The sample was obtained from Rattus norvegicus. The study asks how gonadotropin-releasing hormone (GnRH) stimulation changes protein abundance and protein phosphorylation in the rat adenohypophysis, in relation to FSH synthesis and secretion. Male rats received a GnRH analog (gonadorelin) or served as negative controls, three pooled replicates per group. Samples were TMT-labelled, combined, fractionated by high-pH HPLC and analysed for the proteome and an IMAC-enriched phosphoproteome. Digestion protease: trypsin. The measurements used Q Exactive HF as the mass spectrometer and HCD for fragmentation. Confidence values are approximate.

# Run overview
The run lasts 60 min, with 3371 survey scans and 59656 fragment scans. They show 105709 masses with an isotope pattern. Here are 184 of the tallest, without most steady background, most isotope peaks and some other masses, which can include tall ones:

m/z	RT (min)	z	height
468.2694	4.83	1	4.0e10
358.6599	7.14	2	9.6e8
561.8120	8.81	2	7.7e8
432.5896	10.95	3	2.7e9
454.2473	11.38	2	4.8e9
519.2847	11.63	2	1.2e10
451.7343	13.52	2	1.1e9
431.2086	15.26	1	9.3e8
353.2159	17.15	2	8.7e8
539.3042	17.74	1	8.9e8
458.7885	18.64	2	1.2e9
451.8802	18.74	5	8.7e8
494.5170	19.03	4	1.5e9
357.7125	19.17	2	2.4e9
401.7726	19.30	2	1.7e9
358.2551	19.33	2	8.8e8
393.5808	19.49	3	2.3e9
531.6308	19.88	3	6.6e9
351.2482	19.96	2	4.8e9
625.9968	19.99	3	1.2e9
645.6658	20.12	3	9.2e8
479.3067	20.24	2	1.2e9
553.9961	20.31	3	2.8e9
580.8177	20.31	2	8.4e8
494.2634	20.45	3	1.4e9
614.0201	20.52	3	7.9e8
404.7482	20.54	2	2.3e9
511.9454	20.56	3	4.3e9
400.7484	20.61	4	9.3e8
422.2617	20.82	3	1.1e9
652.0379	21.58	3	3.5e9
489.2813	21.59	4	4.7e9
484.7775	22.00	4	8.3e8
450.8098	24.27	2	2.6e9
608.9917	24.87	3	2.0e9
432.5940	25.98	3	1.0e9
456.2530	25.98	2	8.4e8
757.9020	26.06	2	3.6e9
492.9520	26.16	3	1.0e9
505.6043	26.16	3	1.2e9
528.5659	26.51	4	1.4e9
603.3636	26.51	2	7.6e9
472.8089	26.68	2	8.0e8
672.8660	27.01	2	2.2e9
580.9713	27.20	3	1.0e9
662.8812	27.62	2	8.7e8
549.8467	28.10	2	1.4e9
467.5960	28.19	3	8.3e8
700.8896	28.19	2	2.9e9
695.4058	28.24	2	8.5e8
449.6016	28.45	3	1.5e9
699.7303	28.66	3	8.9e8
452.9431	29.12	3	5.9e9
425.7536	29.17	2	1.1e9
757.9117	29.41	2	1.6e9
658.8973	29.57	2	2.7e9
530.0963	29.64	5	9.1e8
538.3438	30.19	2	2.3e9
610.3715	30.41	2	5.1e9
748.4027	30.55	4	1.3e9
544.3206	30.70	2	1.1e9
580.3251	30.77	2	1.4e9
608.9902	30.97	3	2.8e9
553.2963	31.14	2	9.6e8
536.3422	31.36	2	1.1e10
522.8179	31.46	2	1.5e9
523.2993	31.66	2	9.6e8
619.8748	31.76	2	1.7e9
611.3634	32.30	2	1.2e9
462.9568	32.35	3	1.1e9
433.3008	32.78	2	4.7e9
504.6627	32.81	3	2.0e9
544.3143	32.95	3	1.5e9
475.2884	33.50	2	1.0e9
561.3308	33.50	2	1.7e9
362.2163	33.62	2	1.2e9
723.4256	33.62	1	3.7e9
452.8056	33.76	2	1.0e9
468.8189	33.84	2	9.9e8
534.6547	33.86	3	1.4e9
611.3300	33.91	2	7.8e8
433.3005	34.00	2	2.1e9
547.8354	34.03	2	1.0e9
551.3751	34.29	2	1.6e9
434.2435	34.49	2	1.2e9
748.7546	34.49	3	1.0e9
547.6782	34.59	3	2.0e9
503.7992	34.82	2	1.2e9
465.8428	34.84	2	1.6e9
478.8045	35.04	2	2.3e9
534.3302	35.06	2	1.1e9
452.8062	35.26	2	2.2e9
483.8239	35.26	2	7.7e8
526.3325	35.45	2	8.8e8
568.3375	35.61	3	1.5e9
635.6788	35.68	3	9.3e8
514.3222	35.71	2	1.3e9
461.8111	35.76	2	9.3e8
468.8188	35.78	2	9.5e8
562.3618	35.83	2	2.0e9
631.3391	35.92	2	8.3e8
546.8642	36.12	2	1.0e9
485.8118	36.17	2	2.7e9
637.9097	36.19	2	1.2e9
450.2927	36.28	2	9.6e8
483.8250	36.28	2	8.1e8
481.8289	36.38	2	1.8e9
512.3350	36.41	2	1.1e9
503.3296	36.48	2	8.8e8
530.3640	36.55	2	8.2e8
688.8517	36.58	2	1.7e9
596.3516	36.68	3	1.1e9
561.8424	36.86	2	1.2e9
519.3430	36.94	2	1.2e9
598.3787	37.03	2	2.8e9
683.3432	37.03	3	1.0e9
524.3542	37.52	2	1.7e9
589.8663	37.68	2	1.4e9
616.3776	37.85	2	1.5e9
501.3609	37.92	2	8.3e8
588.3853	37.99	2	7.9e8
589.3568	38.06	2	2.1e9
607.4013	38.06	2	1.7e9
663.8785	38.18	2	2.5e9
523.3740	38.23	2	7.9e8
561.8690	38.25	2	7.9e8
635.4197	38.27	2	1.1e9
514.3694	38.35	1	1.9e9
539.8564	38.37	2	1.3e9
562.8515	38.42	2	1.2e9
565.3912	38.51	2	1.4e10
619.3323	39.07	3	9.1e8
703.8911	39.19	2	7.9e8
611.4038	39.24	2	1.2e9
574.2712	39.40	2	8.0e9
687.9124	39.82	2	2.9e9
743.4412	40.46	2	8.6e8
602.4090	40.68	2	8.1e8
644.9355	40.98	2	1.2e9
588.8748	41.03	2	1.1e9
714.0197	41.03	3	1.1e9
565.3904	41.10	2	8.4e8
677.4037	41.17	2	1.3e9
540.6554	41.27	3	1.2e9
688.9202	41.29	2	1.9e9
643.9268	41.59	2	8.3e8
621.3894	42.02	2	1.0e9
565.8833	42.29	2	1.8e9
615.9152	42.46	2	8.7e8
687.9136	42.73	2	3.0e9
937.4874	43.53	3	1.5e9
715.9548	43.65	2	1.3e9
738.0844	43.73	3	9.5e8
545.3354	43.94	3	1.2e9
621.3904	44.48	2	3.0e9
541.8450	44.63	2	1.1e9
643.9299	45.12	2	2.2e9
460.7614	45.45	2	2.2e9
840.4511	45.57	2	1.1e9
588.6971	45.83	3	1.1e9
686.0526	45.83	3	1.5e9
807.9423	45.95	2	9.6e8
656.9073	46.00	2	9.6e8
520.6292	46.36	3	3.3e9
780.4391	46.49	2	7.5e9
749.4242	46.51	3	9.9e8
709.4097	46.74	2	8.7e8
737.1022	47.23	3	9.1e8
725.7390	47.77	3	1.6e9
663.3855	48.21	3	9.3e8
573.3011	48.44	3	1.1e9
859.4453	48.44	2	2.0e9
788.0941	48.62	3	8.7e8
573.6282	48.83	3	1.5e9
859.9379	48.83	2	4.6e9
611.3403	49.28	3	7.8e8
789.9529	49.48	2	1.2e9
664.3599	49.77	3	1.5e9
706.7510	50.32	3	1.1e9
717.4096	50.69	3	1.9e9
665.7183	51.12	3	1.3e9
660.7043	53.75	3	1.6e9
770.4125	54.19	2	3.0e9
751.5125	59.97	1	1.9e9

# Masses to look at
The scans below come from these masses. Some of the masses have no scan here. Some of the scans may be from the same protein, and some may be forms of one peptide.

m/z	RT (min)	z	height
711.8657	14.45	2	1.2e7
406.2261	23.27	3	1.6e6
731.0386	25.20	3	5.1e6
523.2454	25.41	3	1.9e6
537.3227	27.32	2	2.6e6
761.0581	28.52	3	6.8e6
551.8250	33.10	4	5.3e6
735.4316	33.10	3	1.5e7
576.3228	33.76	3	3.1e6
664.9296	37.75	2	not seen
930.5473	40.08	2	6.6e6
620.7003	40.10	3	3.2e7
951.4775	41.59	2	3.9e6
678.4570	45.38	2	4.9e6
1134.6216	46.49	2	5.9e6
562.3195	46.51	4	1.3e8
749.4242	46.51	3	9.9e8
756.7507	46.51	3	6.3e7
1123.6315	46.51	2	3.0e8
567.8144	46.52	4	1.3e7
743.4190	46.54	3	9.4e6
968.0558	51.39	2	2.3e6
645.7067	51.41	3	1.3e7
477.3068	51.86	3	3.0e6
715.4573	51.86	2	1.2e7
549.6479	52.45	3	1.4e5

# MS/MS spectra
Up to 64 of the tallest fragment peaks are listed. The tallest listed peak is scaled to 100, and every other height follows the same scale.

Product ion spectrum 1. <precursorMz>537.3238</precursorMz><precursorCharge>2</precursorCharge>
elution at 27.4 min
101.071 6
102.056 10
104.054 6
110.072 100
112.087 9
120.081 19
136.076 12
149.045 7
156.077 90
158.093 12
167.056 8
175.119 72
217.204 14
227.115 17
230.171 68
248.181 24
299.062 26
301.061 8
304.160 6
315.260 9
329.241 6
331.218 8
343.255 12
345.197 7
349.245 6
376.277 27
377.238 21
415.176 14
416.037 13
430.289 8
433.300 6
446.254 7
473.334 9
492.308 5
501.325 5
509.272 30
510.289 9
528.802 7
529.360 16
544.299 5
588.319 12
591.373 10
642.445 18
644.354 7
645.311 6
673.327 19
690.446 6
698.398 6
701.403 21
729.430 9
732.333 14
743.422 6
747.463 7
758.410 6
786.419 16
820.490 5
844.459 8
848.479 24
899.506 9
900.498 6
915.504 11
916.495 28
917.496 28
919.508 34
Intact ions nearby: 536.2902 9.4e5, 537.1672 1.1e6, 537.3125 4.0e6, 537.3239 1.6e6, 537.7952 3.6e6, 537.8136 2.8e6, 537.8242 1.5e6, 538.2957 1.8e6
Candidate peptides:
1. [+229.1629]-TVVIPC[+57.0215]R | 95%
Source protein: Vascular endothelial growth factor receptor 2 (Kdr, O08775)
Ion assignments:
  112.087 Imm-R-NH3
  158.093 y1-NH3
  175.119 y1
  230.171 intact tag
  331.218 b1
  415.176 y3-NH3
  430.289 b2
  528.802 p-NH3(2+)
  529.360 b3
  642.445 b4
  644.354 y5
  743.422 y6
  899.506 b6

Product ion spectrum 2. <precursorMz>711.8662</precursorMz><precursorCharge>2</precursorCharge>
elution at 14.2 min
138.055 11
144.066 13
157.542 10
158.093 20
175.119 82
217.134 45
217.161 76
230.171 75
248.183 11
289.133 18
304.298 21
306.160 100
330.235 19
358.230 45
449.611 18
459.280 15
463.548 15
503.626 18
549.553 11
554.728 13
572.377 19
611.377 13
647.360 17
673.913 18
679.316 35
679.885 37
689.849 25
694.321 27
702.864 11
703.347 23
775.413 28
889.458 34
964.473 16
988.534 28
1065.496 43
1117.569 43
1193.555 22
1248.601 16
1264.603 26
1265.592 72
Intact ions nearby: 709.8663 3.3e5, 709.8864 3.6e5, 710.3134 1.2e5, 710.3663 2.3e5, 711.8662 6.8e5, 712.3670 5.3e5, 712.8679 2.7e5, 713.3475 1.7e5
Candidate peptides:
1. [+229.1629]-QTSTQNVEMR | 99%
Source protein: KN motif and ankyrin repeat domains 1 (Kank1, A0A8I6GML0)
Ion assignments:
  158.093 y1-NH3
  175.119 y1
  230.171 intact tag
  289.133 y2-NH3
  306.160 y2
  330.235 a1
  358.230 b1
  459.280 b2
  647.360 b4
  702.864 p-H2O(2+)
  703.347 p-NH3(2+)
  775.413 b5
  889.458 b6
  988.534 b7
  1065.496 y9
  1117.569 b8
  1248.601 b9

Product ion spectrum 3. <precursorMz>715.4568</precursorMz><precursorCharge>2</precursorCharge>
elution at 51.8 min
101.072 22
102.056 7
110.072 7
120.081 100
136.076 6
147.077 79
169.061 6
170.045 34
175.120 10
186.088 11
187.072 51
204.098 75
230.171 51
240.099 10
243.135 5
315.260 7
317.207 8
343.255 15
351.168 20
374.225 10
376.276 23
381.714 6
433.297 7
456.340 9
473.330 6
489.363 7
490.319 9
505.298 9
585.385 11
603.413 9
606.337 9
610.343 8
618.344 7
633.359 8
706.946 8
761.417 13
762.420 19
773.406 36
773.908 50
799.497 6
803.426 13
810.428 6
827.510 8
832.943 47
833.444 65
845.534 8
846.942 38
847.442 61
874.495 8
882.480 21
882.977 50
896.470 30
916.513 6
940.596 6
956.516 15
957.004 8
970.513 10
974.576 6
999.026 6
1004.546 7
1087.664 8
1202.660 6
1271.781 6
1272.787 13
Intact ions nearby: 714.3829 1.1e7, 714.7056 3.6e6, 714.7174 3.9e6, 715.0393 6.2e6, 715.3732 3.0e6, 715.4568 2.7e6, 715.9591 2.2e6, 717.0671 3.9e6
Candidate peptides:
1. [+229.1629]-LLEELLNK[+229.1629] | 90%
Source protein: Exocyst complex component 2 (Exoc2, O54921)
Ion assignments:
  102.056 Imm-E
  230.171 intact tag
  315.260 a1
  343.255 b1
  376.276 y1
  456.340 b2
  490.319 y2
  585.385 b3
  603.413 y3
  706.946 p-NH3(2+)
  827.510 b5
  845.534 y5
  940.596 b6
  974.576 y6
  1087.664 y7

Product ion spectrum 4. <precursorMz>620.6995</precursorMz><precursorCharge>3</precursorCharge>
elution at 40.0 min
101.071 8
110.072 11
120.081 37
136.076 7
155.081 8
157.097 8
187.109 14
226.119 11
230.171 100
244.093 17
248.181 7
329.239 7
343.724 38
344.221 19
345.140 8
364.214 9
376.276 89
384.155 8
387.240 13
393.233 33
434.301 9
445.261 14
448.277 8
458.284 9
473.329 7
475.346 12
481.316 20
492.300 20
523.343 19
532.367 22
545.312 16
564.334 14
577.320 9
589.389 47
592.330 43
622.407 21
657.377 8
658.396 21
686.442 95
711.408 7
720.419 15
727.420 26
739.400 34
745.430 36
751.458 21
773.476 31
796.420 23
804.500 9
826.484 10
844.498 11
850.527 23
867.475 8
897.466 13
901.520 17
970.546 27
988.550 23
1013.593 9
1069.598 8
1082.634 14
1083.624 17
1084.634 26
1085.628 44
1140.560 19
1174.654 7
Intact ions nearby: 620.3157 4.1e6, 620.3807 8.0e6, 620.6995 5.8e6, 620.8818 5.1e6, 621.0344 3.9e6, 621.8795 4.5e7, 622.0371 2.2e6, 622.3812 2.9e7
Candidate peptides:
1. [+229.1629]-VESISVGSVSPGGVK[+229.1629] | 99%
Source protein: Erythrocyte membrane protein band 4.1-like 3 (Epb41l3, A6KF70)
Ion assignments:
  155.081 int PG
  157.097 int VG
  187.109 int SV
  230.171 intact tag
  329.239 b1
  343.724 y5(2+)
  376.276 y1
  387.240 y6(2+)
  458.284 b2
  475.346 y2
  532.367 y3
  545.312 b3
  589.389 y4
  658.396 b4
  686.442 y5
  727.420 b5-H2O
  745.430 b5
  773.476 y6
  826.484 b6-H2O
  844.498 b6
  901.520 b7
  970.546 b8-H2O
  988.550 b8
  1174.654 b10

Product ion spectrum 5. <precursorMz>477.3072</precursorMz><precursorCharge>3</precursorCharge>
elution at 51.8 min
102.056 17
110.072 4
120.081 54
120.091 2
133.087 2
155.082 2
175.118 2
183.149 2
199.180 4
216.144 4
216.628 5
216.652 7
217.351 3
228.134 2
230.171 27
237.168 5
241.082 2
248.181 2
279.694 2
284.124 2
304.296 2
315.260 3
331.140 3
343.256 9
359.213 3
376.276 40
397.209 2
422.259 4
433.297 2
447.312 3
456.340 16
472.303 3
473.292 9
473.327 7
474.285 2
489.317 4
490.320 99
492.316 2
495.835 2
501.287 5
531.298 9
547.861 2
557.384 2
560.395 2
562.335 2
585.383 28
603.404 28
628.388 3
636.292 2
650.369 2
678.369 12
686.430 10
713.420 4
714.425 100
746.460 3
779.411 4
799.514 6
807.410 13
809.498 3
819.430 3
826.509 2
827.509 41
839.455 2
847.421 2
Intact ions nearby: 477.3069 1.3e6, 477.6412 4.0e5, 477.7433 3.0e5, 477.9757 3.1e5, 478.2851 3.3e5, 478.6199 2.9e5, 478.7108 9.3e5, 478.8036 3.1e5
Same neutral mass as scan 3, at another charge and at about the same time. Shared peaks include that scan's b1, b2, b3, b5, y1, y2 and y3.
Candidate peptides:
1. [+229.1629]-LLEELLNK[+229.1629] | 99%
Source protein: Exocyst complex component 2 (Exoc2, O54921)
Ion assignments:
  102.056 Imm-E
  228.134 int LN
  230.171 intact tag
  315.260 a1
  343.256 b1
  376.276 y1
  456.340 b2
  473.292 y2-NH3
  490.320 y2
  557.384 a3
  585.383 b3
  603.404 y3
  686.430 a4
  714.425 b4
  799.514 a5
  809.498 b5-H2O
  827.509 b5

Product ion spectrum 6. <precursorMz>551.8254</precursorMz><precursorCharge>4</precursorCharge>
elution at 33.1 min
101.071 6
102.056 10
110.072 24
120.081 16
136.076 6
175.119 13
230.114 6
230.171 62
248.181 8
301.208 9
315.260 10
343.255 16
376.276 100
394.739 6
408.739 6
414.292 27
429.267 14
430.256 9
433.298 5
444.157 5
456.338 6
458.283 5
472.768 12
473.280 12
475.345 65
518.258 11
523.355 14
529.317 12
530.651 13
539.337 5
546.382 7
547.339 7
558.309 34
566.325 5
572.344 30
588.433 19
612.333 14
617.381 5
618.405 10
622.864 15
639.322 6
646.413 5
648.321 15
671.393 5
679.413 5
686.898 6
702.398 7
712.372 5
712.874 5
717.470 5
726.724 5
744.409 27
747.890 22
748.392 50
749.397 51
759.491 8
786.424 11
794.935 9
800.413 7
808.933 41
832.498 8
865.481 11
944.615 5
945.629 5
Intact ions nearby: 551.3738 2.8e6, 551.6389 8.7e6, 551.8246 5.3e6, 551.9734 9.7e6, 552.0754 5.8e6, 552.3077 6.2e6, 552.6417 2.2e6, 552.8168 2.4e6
Candidate peptides:
1. [+229.1629]-AQELDK[+229.1629]TQDELVK[+229.1629] | 99%
Source protein: Erythrocyte membrane protein band 4.1-like 3 (Epb41l3, A6KF70)
Ion assignments:
  101.071 Imm-Q
  102.056 Imm-E
  230.114 int TQ
  230.171 intact tag
  301.208 b1
  376.276 y1
  429.267 b2
  475.345 y2
  558.309 b3
  572.344 b6(2+)
  588.433 y3
  622.864 b7(2+)
  671.393 b4
  686.898 b8(2+)
  702.398 int DK[+229.1629]TQ
  717.470 y4
  744.409 b9(2+)
  786.424 b5
  800.413 b10-NH3(2+)
  808.933 b10(2+)
  832.498 y5
  865.481 b11(2+)

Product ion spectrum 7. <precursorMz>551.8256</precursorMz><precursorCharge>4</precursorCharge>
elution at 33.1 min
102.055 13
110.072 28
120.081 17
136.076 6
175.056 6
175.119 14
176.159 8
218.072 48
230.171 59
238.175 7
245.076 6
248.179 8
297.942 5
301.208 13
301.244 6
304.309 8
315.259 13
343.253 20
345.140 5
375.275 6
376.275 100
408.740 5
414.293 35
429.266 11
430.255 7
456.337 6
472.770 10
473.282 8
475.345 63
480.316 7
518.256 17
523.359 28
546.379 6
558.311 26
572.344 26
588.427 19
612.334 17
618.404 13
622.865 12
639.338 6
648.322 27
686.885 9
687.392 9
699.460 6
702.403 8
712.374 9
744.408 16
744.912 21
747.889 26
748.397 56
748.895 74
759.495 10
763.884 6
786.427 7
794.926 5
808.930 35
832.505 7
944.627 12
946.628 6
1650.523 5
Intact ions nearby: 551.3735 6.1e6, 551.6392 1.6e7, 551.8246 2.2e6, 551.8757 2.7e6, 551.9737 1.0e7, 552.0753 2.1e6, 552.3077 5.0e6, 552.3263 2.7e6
Same precursor as scan 6 and at about the same time. The peaks in common include that scan's b7(2+), b8(2+), b9(2+), b10(2+), y1, y2, y3 and y5.
Candidate peptides:
1. [+229.1629]-AQELDK[+229.1629]TQDELVK[+229.1629] | 99%
Source protein: Erythrocyte membrane protein band 4.1-like 3 (Epb41l3, A6KF70)
Ion assignments:
  102.055 Imm-E
  230.171 intact tag
  238.175 y2(2+)
  301.208 b1
  345.140 int TQD
  376.275 y1
  429.266 b2
  475.345 y2
  558.311 b3
  572.344 b6(2+)
  588.427 y3
  622.865 b7(2+)
  686.885 b8(2+)
  687.392 b8(2+)+i
  699.460 y4-H2O
  702.403 int DK[+229.1629]TQ
  744.408 b9(2+)
  744.912 b9(2+)+i
  786.427 b5
  808.930 b10(2+)
  832.505 y5

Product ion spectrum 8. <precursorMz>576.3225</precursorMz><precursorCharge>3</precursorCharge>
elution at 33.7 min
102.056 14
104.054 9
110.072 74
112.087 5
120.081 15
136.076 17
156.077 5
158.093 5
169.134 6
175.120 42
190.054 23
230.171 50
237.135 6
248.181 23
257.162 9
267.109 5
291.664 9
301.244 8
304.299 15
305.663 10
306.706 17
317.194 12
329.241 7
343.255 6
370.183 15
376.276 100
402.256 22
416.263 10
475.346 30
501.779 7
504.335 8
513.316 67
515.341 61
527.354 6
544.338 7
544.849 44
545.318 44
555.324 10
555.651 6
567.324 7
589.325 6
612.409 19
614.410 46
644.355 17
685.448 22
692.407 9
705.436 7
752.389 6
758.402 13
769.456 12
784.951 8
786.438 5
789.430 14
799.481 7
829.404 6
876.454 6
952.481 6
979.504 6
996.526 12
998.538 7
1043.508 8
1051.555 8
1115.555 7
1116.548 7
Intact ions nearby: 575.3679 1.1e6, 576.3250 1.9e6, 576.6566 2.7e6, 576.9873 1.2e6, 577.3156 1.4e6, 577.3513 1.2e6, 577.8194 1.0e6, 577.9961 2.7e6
Candidate peptides:
1. [+42.0106]-M[+15.9949]EFSRPPLVHVK[+229.1629] | 90%
Source protein: Sulfotransferase 1A1 (Sult1a1, P17988)
Ion assignments:
  102.056 Imm-E
  104.054 Imm-M
  110.072 Imm-H
  112.087 Imm-R-NH3
  120.081 Imm-F
  190.054 b1
  230.171 intact tag
  306.706 y3(2+)
  376.276 y1
  475.346 y2
  612.409 y3
  769.456 y11(2+)
  1051.555 b9-CH4SO
  1115.555 b9

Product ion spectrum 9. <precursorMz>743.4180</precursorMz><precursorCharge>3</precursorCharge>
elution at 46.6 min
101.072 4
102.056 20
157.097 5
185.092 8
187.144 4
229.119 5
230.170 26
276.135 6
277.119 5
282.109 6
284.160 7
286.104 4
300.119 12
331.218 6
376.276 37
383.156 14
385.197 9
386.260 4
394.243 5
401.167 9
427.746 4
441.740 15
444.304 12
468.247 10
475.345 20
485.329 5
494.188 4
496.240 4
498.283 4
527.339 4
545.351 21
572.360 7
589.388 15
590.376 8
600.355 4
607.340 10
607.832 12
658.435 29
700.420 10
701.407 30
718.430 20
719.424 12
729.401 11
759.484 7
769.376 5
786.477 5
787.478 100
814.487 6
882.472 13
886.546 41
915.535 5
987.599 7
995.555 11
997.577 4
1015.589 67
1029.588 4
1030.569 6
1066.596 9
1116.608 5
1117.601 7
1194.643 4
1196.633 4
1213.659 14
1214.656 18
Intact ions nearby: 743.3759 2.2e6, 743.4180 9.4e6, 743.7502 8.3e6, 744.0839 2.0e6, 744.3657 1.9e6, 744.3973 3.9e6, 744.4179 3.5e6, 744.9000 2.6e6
Candidate peptides:
1. [+229.1629]-TITLEVEPSDT[-18.0106]IENVK[+229.1629] | 35%
2. [+229.1629]-TITLEVEPSD[-18.0106]TIENVK[+229.1629] | 25%
3. [+229.1629]-TITLEVEPS[-18.0106]DTIENVK[+229.1629] | 25%
The doubt is over which residue is modified.
Source protein: Ubiquitin-ribosomal protein eS31 fusion protein (Rps27a, P62982) (or a close relative)
Ion assignments for the leading candidate:
  102.056 Imm-E
  157.097 int PS-CO
  185.092 int PS
  229.119 int EV
  230.170 intact tag
  282.109 int PSD-H2O
  286.104 int SDT[-18.0106]
  300.119 int PSD
  331.218 b1
  376.276 y1
  383.156 int PSDT[-18.0106]
  444.304 b2
  475.345 y2
  496.240 int PSDT[-18.0106]I
  527.339 b3-H2O
  545.351 b3
  572.360 y3-NH3
  589.388 y3
  607.340 y9(2+)
  658.435 b4
  700.420 y4-H2O
  701.407 y4-NH3
  718.430 y4
  759.484 a5
  787.478 b5
  814.487 y5-NH3
  886.546 b6
  987.599 a7
  997.577 b7-H2O
  1015.589 b7
  1029.588 y7
  1116.608 y8
  1196.633 y9-NH3
  1213.659 y9
  1214.656 y9+i

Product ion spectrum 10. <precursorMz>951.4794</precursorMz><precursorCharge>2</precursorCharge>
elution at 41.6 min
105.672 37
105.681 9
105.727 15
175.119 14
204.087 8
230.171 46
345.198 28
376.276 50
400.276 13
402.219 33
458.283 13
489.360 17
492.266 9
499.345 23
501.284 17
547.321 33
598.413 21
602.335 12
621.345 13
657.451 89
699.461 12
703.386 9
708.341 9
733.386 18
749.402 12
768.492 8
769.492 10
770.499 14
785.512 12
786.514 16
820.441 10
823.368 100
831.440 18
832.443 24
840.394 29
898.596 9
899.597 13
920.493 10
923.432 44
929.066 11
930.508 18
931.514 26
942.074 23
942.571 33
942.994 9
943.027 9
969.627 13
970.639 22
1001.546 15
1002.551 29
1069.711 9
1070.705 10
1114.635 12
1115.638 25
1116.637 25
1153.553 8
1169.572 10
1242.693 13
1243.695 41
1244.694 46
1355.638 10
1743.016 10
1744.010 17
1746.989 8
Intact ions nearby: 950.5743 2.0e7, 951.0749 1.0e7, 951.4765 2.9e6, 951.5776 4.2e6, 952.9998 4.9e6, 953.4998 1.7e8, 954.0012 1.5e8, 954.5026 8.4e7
Candidate peptides:
1. [+229.1629]-DLYQASFDADSATLR | 90%
Source protein: Integrator complex subunit 7 (Ints7, A0ABK0LTG8)
Ion assignments:
  175.119 y1
  230.171 intact tag
  345.198 b1
  458.283 b2
  547.321 y5
  621.345 b3
  733.386 y7
  749.402 b4
  820.441 b5
  1153.553 y11
  1169.572 b8
  1355.638 b10
Likely also present: [+229.1629]-GDVTTQVALQPALK[+229.1629], charge 2, m/z 950.07; its peaks: y1 376.276, b2 402.219, y2 489.360, b4 602.335, y4 657.451, b5 703.386, y5 785.512, b6 831.440, y6 898.596, b7 930.508, y7 969.627, b8 1001.546, b9 1114.635, b10 1242.693

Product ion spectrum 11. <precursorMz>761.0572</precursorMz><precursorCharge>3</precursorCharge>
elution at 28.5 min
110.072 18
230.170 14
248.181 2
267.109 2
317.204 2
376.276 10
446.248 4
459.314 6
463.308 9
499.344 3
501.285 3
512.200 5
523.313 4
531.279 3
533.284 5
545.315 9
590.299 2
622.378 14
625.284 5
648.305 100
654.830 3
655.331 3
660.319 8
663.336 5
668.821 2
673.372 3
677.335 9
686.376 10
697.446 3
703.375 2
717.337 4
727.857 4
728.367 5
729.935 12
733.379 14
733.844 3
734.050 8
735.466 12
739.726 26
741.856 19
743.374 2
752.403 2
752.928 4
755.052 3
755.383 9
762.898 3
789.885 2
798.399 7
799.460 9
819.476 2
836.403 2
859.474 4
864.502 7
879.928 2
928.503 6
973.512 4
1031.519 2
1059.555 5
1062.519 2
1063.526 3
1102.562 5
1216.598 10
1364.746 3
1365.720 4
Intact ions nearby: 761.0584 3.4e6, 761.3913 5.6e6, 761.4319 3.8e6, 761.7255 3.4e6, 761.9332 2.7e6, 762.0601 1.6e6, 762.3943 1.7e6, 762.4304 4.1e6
Candidate peptides:
1. [+229.1629]-SLDGASVNENHEIYM[+15.9949]K[+229.1629] | 99%
Source protein: Erythrocyte membrane protein band 4.1-like 3 (Epb41l3, A6KF70)
Ion assignments:
  110.072 Imm-H
  230.170 intact tag
  317.204 b1
  376.276 y1
  459.314 y2-CH4SO
  501.285 y6-CH4SO(2+)
  523.313 y2
  533.284 y6(2+)
  545.315 b3
  622.378 y3-CH4SO
  654.830 y8(2+)
  655.331 y8(2+)+i
  668.821 b11-NH3(2+)
  673.372 b5
  677.335 b11(2+)
  686.376 y3
  735.466 y4-CH4SO
  739.726 p-CH4SO(3+)
  741.856 b12(2+)
  755.052 p-H2O(3+)
  755.383 p-NH3(3+)
  789.885 b13-NH3(2+)
  798.399 b13(2+)
  799.460 y4
  859.474 b7
  864.502 y5-CH4SO
  879.928 b14(2+)
  928.503 y5
  973.512 b8
  1102.562 b9
  1216.598 b10

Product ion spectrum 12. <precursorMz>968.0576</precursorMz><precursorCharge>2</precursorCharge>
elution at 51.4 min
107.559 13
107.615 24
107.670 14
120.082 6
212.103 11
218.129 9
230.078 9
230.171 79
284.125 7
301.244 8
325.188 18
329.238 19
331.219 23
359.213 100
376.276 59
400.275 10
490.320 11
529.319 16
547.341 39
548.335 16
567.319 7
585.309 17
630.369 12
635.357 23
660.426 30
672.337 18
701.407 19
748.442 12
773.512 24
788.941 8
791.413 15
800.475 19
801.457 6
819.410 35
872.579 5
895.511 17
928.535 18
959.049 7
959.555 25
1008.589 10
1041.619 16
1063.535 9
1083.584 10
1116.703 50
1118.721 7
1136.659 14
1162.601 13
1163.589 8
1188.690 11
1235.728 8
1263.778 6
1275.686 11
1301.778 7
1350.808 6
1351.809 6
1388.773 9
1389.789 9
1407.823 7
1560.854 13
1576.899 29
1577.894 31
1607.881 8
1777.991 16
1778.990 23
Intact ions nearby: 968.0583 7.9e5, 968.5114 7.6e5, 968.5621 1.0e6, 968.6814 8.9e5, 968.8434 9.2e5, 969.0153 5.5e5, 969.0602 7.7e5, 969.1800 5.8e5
Candidate peptides:
1. [+229.1629]-EPESFPFVILGNK[+229.1629] | 99%
Source protein: Ras-related protein Rab-9A (Rab9a, Q99P75)
Ion assignments:
  120.082 Imm-F
  230.171 intact tag
  331.219 a1
  359.213 b1
  376.276 y1
  490.320 y2
  547.341 y3
  585.309 b3
  660.426 y4
  672.337 b4
  773.512 y5
  791.413 a5
  819.410 b5
  872.579 y6
  959.049 p-H2O(2+)
  1063.535 b7
  1116.703 y8
  1162.601 b8
  1263.778 y9
  1275.686 b9
  1350.808 y10
  1351.809 y10+i
  1388.773 b10
  1389.789 b10+i
  1576.899 y12
  1577.894 y12+i

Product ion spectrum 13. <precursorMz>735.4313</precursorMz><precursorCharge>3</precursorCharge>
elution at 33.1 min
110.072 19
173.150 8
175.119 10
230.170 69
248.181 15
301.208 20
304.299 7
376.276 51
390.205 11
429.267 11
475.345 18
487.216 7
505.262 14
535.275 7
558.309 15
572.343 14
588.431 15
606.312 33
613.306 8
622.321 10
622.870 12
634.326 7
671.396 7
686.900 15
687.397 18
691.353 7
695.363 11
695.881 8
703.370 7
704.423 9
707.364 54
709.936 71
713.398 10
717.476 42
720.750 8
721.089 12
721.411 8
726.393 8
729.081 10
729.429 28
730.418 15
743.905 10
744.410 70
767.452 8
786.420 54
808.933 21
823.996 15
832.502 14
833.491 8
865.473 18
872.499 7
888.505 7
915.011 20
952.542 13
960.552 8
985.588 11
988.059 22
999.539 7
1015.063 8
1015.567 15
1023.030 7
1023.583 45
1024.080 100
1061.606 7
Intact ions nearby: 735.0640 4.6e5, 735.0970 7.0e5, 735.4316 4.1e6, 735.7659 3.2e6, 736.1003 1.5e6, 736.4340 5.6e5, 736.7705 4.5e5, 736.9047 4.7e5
The same neutral mass as scan 6, in a different charge state and at about the same time. Shared peaks include that scan's b9(2+), b10(2+), b11(2+), y1, y2, y3, y4 and y5.
Candidate peptides:
1. [+229.1629]-AQELDK[+229.1629]TQDELVK[+229.1629] | 99%
Source protein: Erythrocyte membrane protein band 4.1-like 3 (Epb41l3, A6KF70)
Ion assignments:
  230.170 intact tag
  301.208 b1
  376.276 y1
  429.267 b2
  475.345 y2
  558.309 b3
  572.343 b6(2+)
  588.431 y3
  622.870 b7(2+)
  671.396 b4
  686.900 b8(2+)
  687.397 b8(2+)+i
  709.936 y8(2+)
  717.476 y4
  729.429 p-H2O(3+)
  744.410 b9(2+)
  767.452 y9(2+)
  786.420 b5
  808.933 b10(2+)
  823.996 y10(2+)
  832.502 y5
  865.473 b11(2+)
  888.505 y11(2+)
  915.011 b12(2+)
  952.542 y12(2+)
  960.552 y6
  1061.606 y7

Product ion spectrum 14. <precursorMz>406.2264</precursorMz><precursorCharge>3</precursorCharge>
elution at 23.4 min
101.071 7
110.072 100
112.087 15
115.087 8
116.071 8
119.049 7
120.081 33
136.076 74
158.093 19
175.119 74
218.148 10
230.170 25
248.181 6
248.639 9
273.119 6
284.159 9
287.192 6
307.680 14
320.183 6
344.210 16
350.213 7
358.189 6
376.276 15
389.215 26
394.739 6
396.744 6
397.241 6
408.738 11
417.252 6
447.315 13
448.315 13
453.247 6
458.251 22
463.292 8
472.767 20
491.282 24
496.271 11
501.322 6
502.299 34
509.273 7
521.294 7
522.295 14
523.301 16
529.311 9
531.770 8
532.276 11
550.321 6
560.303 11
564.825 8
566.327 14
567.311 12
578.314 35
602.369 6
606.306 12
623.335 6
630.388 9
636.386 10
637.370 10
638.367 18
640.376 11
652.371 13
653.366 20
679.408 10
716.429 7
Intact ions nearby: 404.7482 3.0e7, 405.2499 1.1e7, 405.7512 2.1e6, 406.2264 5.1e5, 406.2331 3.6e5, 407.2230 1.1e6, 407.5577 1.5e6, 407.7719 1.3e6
Candidate peptides:
1. [+229.1629]-NFSHLVDR | 99%
Source protein: Dedicator of cytokinesis 5 (Dock5, A0A8I5ZK89)
Ion assignments:
  110.072 Imm-H
  112.087 Imm-R-NH3
  120.081 Imm-F
  158.093 y1-NH3
  175.119 y1
  230.170 intact tag
  273.119 y2-NH3
  320.183 y5(2+)
  344.210 b1
  358.189 b4(2+)
  389.215 y3
  491.282 b2
  502.299 y4
  550.321 a3
  560.303 b3-H2O
  578.314 b3

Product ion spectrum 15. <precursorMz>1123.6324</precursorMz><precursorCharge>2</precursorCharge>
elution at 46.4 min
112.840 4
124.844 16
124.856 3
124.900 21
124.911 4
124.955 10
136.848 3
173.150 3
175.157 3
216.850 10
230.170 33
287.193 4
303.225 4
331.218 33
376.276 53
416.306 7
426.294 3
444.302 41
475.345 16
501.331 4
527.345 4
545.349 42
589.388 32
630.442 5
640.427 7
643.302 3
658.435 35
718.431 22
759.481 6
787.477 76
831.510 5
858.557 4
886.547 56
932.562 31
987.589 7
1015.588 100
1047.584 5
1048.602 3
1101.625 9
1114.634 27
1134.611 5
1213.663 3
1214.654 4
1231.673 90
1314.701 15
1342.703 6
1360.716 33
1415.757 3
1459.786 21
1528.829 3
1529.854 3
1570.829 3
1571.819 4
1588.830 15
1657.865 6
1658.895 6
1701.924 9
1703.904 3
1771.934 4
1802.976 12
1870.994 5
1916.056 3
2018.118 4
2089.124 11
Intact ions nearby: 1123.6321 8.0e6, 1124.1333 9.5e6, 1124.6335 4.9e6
Candidate peptides:
1. [+229.1629]-TITLEVEPSDTIENVK[+229.1629] | 99%
Source protein: Ubiquitin-ribosomal protein eS31 fusion protein (Rps27a, P62982) (or a close relative)
Ion assignments:
  230.170 intact tag
  303.225 a1
  331.218 b1
  376.276 y1
  416.306 a2
  426.294 b2-H2O
  444.302 b2
  475.345 y2
  527.345 b3-H2O
  545.349 b3
  589.388 y3
  630.442 a4
  640.427 b4-H2O
  658.435 b4
  718.431 y4
  759.481 a5
  787.477 b5
  831.510 y5
  858.557 a6
  886.547 b6
  932.562 y6
  987.589 a7
  1015.588 b7
  1047.584 y7
  1114.634 p-H2O(2+)
  1134.611 y8
  1213.663 y9-H2O
  1214.654 y9-NH3
  1231.673 y9
  1314.701 b10
  1342.703 y10-H2O
  1360.716 y10
  1415.757 b11
  1459.786 y11
  1528.829 b12
  1570.829 y12-H2O
  1588.830 y12
  1657.865 b13
  1701.924 y13
  1802.976 y14
  1870.994 b15
  1916.056 y15

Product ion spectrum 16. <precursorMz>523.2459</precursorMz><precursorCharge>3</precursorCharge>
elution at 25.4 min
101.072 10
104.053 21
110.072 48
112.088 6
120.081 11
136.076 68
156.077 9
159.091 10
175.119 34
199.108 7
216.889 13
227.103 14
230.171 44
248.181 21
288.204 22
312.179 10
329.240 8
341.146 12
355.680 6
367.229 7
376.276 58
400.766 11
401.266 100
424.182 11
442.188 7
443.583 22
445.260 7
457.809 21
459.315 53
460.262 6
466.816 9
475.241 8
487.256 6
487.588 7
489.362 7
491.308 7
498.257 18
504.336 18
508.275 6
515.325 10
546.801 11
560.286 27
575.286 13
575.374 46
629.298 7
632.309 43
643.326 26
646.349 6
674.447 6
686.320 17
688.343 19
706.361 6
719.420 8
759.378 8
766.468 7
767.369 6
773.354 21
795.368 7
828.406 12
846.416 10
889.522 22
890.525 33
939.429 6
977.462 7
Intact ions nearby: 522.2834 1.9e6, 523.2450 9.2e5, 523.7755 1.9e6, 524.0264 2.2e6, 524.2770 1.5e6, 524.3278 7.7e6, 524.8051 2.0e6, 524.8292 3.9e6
Candidate peptides:
1. [+229.1629]-ETN[+0.9840]GYSGMWHR | 99%
Source protein: Exostosin-like 2 (Extl2, F7F8T0)
Ion assignments:
  104.053 Imm-M
  110.072 Imm-H
  112.088 Imm-R-NH3
  136.076 Imm-Y
  159.091 Imm-W
  175.119 y1
  230.171 intact tag
  312.179 y2
  460.262 b2
  498.257 y3
  575.286 b3
  629.298 y4
  632.309 b4
  686.320 y5
  773.354 y6
  795.368 b5
  939.429 b7

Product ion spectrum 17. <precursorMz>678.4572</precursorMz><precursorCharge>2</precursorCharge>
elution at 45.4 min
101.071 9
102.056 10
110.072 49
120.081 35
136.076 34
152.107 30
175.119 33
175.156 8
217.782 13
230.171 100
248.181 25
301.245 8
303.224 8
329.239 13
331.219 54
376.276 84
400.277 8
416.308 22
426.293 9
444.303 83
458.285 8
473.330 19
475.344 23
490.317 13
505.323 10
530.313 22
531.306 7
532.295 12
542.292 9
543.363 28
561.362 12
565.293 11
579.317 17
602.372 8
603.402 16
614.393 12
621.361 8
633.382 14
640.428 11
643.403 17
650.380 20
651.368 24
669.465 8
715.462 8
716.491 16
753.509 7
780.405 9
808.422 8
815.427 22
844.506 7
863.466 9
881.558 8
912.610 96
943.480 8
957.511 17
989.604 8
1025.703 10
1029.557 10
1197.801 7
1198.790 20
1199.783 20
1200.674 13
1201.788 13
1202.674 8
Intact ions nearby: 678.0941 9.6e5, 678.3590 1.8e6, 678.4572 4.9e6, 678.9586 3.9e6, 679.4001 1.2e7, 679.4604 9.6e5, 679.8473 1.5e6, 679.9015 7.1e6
Candidate peptides:
1. [+229.1629]-TIPVLQVK[+229.1629] | 99%
Source protein: KN motif and ankyrin repeat domains 1 (Kank1, A0A8I6GML0)
Ion assignments:
  101.071 Imm-Q
  230.171 intact tag
  303.224 a1
  331.219 b1
  376.276 y1
  416.308 a2
  426.293 b2-H2O
  444.303 b2
  475.344 y2
  603.402 y3
  640.428 b4
  716.491 y4
  753.509 b5
  881.558 b6
  912.610 y6
  1025.703 y7

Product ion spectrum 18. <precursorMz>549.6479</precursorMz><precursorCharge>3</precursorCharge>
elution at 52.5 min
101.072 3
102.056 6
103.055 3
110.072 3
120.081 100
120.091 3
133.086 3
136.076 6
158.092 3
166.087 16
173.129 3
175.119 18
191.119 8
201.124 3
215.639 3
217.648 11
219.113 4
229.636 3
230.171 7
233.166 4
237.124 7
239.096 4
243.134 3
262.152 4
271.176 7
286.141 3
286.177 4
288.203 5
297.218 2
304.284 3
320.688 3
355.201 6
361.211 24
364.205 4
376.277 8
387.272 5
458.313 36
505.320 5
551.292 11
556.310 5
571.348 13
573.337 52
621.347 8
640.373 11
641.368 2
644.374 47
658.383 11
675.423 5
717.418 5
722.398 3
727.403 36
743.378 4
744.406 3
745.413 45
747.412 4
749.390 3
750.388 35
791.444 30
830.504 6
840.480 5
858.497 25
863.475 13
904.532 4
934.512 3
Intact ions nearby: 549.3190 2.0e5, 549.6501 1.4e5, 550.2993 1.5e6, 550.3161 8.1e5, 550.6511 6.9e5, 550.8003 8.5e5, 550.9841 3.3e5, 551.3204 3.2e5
Candidate peptides: no peptide assigned

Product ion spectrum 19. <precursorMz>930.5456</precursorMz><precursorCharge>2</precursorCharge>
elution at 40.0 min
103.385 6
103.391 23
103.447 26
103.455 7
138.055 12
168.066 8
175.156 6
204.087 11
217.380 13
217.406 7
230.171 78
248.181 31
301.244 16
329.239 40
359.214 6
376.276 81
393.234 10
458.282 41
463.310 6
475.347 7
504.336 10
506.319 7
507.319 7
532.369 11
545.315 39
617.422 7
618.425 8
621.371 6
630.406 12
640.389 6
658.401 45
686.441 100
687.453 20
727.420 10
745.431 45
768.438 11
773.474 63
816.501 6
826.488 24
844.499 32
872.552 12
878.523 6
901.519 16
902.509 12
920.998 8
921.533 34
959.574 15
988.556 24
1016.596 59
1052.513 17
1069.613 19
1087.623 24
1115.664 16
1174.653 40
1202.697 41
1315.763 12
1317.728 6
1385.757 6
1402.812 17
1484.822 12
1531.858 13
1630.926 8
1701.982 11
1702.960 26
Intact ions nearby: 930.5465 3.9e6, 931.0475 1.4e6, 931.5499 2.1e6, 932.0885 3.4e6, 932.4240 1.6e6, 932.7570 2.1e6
The same neutral mass as scan 4, in a different charge state and at about the same time. The peaks in common include that scan's b7, b8, b10, y1, y2, y3, y5 and y6.
Candidate peptides:
1. [+229.1629]-VESISVGSVSPGGVK[+229.1629] | 99%
Source protein: Erythrocyte membrane protein band 4.1-like 3 (Epb41l3, A6KF70)
Ion assignments:
  230.171 intact tag
  301.244 a1
  329.239 b1
  376.276 y1
  458.282 b2
  475.347 y2
  532.369 y3
  545.315 b3
  630.406 a4
  640.389 b4-H2O
  658.401 b4
  686.441 y5
  727.420 b5-H2O
  745.431 b5
  773.474 y6
  816.501 a6
  826.488 b6-H2O
  844.499 b6
  901.519 b7
  959.574 y8
  988.556 b8
  1016.596 y9
  1069.613 b9-H2O
  1087.623 b9
  1115.664 y10
  1174.653 b10
  1202.697 y11
  1385.757 b13
  1402.812 y13
  1484.822 b14
  1531.858 y14

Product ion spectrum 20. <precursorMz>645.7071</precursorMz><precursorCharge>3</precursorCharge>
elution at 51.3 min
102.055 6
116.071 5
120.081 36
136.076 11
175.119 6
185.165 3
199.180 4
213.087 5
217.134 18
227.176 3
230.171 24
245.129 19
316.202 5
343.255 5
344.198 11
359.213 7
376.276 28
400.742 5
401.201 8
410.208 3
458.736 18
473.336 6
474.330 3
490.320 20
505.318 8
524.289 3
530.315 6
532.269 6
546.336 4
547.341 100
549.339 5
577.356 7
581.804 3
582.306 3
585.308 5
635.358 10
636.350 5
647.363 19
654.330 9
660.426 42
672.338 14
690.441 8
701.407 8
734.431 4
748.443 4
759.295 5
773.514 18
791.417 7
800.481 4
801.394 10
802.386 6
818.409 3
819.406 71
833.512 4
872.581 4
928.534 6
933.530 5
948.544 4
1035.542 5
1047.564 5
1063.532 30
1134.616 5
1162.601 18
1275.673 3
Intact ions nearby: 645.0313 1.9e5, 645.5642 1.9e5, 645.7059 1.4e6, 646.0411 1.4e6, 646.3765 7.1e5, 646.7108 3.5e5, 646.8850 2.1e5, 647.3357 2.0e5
Same neutral mass as scan 12, at another charge and at about the same time. The peaks in common include scan 12's b8, b9, y1, y2, y3, y4, y5 and y6.
Candidate peptides:
1. [+229.1629]-EPESFPFVILGNK[+229.1629] | 99%
Source protein: Ras-related protein Rab-9A (Rab9a, Q99P75)
Ion assignments:
  102.055 Imm-E
  120.081 Imm-F
  199.180 int IL-CO
  217.134 int FP-CO
  227.176 int IL
  230.171 intact tag
  245.129 int FP
  344.198 int PFV
  359.213 b1
  376.276 y1
  490.320 y2
  530.315 y3-NH3
  547.341 y3
  585.308 b3
  654.330 b4-H2O
  660.426 y4
  672.338 b4
  773.514 y5
  791.417 a5
  801.394 b5-H2O
  819.406 b5
  872.581 y6
  1035.542 a7
  1063.532 b7
  1162.601 b8
  1275.673 b9

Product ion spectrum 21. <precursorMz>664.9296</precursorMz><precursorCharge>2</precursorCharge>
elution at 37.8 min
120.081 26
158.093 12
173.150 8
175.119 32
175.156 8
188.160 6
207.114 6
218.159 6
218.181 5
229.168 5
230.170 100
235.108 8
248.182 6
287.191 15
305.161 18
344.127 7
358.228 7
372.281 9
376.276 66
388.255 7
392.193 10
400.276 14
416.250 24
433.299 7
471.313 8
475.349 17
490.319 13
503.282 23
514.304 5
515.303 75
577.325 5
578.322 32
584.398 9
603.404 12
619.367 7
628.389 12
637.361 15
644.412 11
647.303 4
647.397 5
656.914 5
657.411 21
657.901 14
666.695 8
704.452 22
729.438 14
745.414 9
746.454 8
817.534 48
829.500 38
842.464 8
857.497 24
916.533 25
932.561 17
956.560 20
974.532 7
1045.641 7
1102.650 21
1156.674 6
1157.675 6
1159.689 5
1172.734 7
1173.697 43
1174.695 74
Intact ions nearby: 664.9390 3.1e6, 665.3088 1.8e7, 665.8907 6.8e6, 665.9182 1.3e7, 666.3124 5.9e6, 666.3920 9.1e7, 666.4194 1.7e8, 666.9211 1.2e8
Candidate peptides: unidentified

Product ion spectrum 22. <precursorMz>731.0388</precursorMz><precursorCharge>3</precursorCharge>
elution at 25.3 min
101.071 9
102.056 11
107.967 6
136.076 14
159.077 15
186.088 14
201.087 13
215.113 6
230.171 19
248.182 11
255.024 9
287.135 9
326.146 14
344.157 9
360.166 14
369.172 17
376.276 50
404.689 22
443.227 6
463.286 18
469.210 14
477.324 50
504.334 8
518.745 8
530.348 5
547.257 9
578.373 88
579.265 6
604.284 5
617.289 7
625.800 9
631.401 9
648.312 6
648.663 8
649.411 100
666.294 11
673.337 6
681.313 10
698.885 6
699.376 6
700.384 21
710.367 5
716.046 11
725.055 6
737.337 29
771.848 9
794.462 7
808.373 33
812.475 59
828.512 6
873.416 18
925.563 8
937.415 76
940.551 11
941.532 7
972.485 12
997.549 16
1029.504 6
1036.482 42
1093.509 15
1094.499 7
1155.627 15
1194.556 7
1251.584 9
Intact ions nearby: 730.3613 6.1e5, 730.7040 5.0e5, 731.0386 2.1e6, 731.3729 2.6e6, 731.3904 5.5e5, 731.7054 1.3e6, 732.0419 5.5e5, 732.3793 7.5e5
Candidate peptides:
1. [+229.1629]-DSM[+15.9949]SAAEVGTGQYATTK[+229.1629] | 99%
Source protein: Erythrocyte membrane protein band 4.1-like 3 (Epb41l3, A6KF70)
Ion assignments:
  101.071 Imm-Q
  102.056 Imm-E
  136.076 Imm-Y
  159.077 int SA
  186.088 int GQ
  201.087 int AE
  230.171 intact tag
  287.135 int TGQ
  344.157 int GTGQ
  376.276 y1
  477.324 y2
  578.373 y3
  579.265 b3
  631.401 y4-H2O
  649.411 y4
  666.294 b4
  673.337 b5-CH4SO
  737.337 b5
  794.462 y5-H2O
  808.373 b6
  812.475 y5
  873.416 b7-CH4SO
  937.415 b7
  972.485 b8-CH4SO
  997.549 y7
  1029.504 b9-CH4SO
  1036.482 b8
  1093.509 b9
  1155.627 y9
  1194.556 b10
  1251.584 b11

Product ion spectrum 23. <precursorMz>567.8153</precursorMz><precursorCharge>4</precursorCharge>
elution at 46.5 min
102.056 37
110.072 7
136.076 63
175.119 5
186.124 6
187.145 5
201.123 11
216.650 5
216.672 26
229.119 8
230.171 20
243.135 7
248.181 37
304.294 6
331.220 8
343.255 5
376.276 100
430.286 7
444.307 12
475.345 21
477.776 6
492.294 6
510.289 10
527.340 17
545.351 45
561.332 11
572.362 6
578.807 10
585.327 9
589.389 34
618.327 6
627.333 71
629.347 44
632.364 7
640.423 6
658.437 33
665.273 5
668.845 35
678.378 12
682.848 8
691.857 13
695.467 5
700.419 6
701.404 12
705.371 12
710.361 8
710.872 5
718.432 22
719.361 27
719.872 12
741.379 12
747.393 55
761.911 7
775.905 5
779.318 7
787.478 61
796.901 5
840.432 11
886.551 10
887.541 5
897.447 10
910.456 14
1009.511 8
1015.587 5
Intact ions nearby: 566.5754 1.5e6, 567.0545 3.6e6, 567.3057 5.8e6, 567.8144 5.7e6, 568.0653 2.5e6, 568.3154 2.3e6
Relative to scan 15, this peptide measures about 21.98 Da heavier. The peaks in common include that scan's b4, b5, b6, b7, y1, y2, y3 and y4.
Candidate peptides:
1. [+229.1629]-TITLEVEPSDTIENVK[+229.1629], carrying a sodium ion in place of a proton (+21.982 Da) at an undetermined site | 90%
Source protein: Ubiquitin-ribosomal protein eS31 fusion protein (Rps27a, P62982) (or a close relative)
Ion assignments:
  102.056 Imm-E
  201.123 int EV-CO
  229.119 int EV
  230.171 intact tag
  243.135 int LE
  331.220 b1
  376.276 y1
  444.307 b2
  475.345 y2
  527.340 b3-H2O
  545.351 b3
  572.362 y3-NH3
  578.807 y8(2+)
  589.389 y3
  618.327 y9-H2O(2+)
  627.333 y9(2+)
  640.423 b4-H2O
  658.437 b4
  665.273 int PSD[+21.9819]TIE
  682.848 y10-H2O(2+)
  691.857 y10(2+)
  700.419 y4-H2O
  701.404 y4-NH3
  718.432 y4
  741.379 y11(2+)
  787.478 b5
  796.901 y12-H2O(2+)
  886.551 b6
  1015.587 b7

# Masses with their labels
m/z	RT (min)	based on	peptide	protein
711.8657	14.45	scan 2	[+229.1629]-QTSTQNVEMR	Kank1
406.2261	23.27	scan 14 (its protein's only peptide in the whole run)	[+229.1629]-NFSHLVDR	Dock5 (rests on one peptide)
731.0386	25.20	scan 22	[+229.1629]-DSM[+15.9949]SAAEVGTGQYATTK[+229.1629]	Epb41l3
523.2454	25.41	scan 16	[+229.1629]-ETN[+0.9840]GYSGMWHR	Extl2
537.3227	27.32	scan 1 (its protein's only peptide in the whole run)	[+229.1629]-TVVIPC[+57.0215]R	Kdr (rests on one peptide)
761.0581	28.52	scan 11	[+229.1629]-SLDGASVNENHEIYM[+15.9949]K[+229.1629]	Epb41l3
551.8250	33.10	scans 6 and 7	[+229.1629]-AQELDK[+229.1629]TQDELVK[+229.1629]	Epb41l3
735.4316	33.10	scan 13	[+229.1629]-AQELDK[+229.1629]TQDELVK[+229.1629]	Epb41l3
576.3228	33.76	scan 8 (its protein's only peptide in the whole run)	[+42.0106]-M[+15.9949]EFSRPPLVHVK[+229.1629]	Sult1a1 (rests on one peptide)
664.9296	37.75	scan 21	not assigned	-
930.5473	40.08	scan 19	[+229.1629]-VESISVGSVSPGGVK[+229.1629]	Epb41l3
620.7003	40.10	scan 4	[+229.1629]-VESISVGSVSPGGVK[+229.1629]	Epb41l3
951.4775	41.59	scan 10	[+229.1629]-DLYQASFDADSATLR	Ints7
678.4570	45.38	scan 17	[+229.1629]-TIPVLQVK[+229.1629]	Kank1
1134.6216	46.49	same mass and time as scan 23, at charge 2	[+229.1629]-TITLEVEPSDTIENVK[+229.1629] and a sodium ion in place of a proton (+21.982 Da), position not fixed by the fragments	Rps27a (or a close relative)
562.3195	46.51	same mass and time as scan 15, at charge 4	[+229.1629]-TITLEVEPSDTIENVK[+229.1629]	Rps27a (or a close relative)
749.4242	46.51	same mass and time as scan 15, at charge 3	[+229.1629]-TITLEVEPSDTIENVK[+229.1629]	Rps27a (or a close relative)
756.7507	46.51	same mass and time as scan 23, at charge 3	[+229.1629]-TITLEVEPSDTIENVK[+229.1629] and a sodium ion in place of a proton (+21.982 Da), position not fixed by the fragments	Rps27a (or a close relative)
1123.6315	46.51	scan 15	[+229.1629]-TITLEVEPSDTIENVK[+229.1629]	Rps27a (or a close relative)
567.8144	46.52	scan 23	[+229.1629]-TITLEVEPSDTIENVK[+229.1629] with a sodium ion in place of a proton (+21.982 Da); the site is not settled	Rps27a (or a close relative)
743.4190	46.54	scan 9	[+229.1629]-TITLEVEPSDT[-18.0106]IENVK[+229.1629] (site uncertain)	Rps27a (or a close relative)
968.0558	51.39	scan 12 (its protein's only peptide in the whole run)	[+229.1629]-EPESFPFVILGNK[+229.1629]	Rab9a (rests on one peptide)
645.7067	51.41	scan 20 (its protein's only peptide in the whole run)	[+229.1629]-EPESFPFVILGNK[+229.1629]	Rab9a (rests on one peptide)
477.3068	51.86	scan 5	[+229.1629]-LLEELLNK[+229.1629]	Exoc2
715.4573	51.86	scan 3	[+229.1629]-LLEELLNK[+229.1629]	Exoc2
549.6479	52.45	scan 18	not assigned	-

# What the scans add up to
- Scans 2 and 17: 2 peptides of KN motif and ankyrin repeat domains 1 (Kank1, A0A8I6GML0). These scans cover residues 312-319 and 740-749 of its 1389 residues.
- Scans 4, 6, 7, 11, 13, 19 and 22: 4 peptides of Erythrocyte membrane protein band 4.1-like 3 (Epb41l3, A6KF70). These scans cover residues 446-478, 734-746 and 971-985 of its 1105 residues.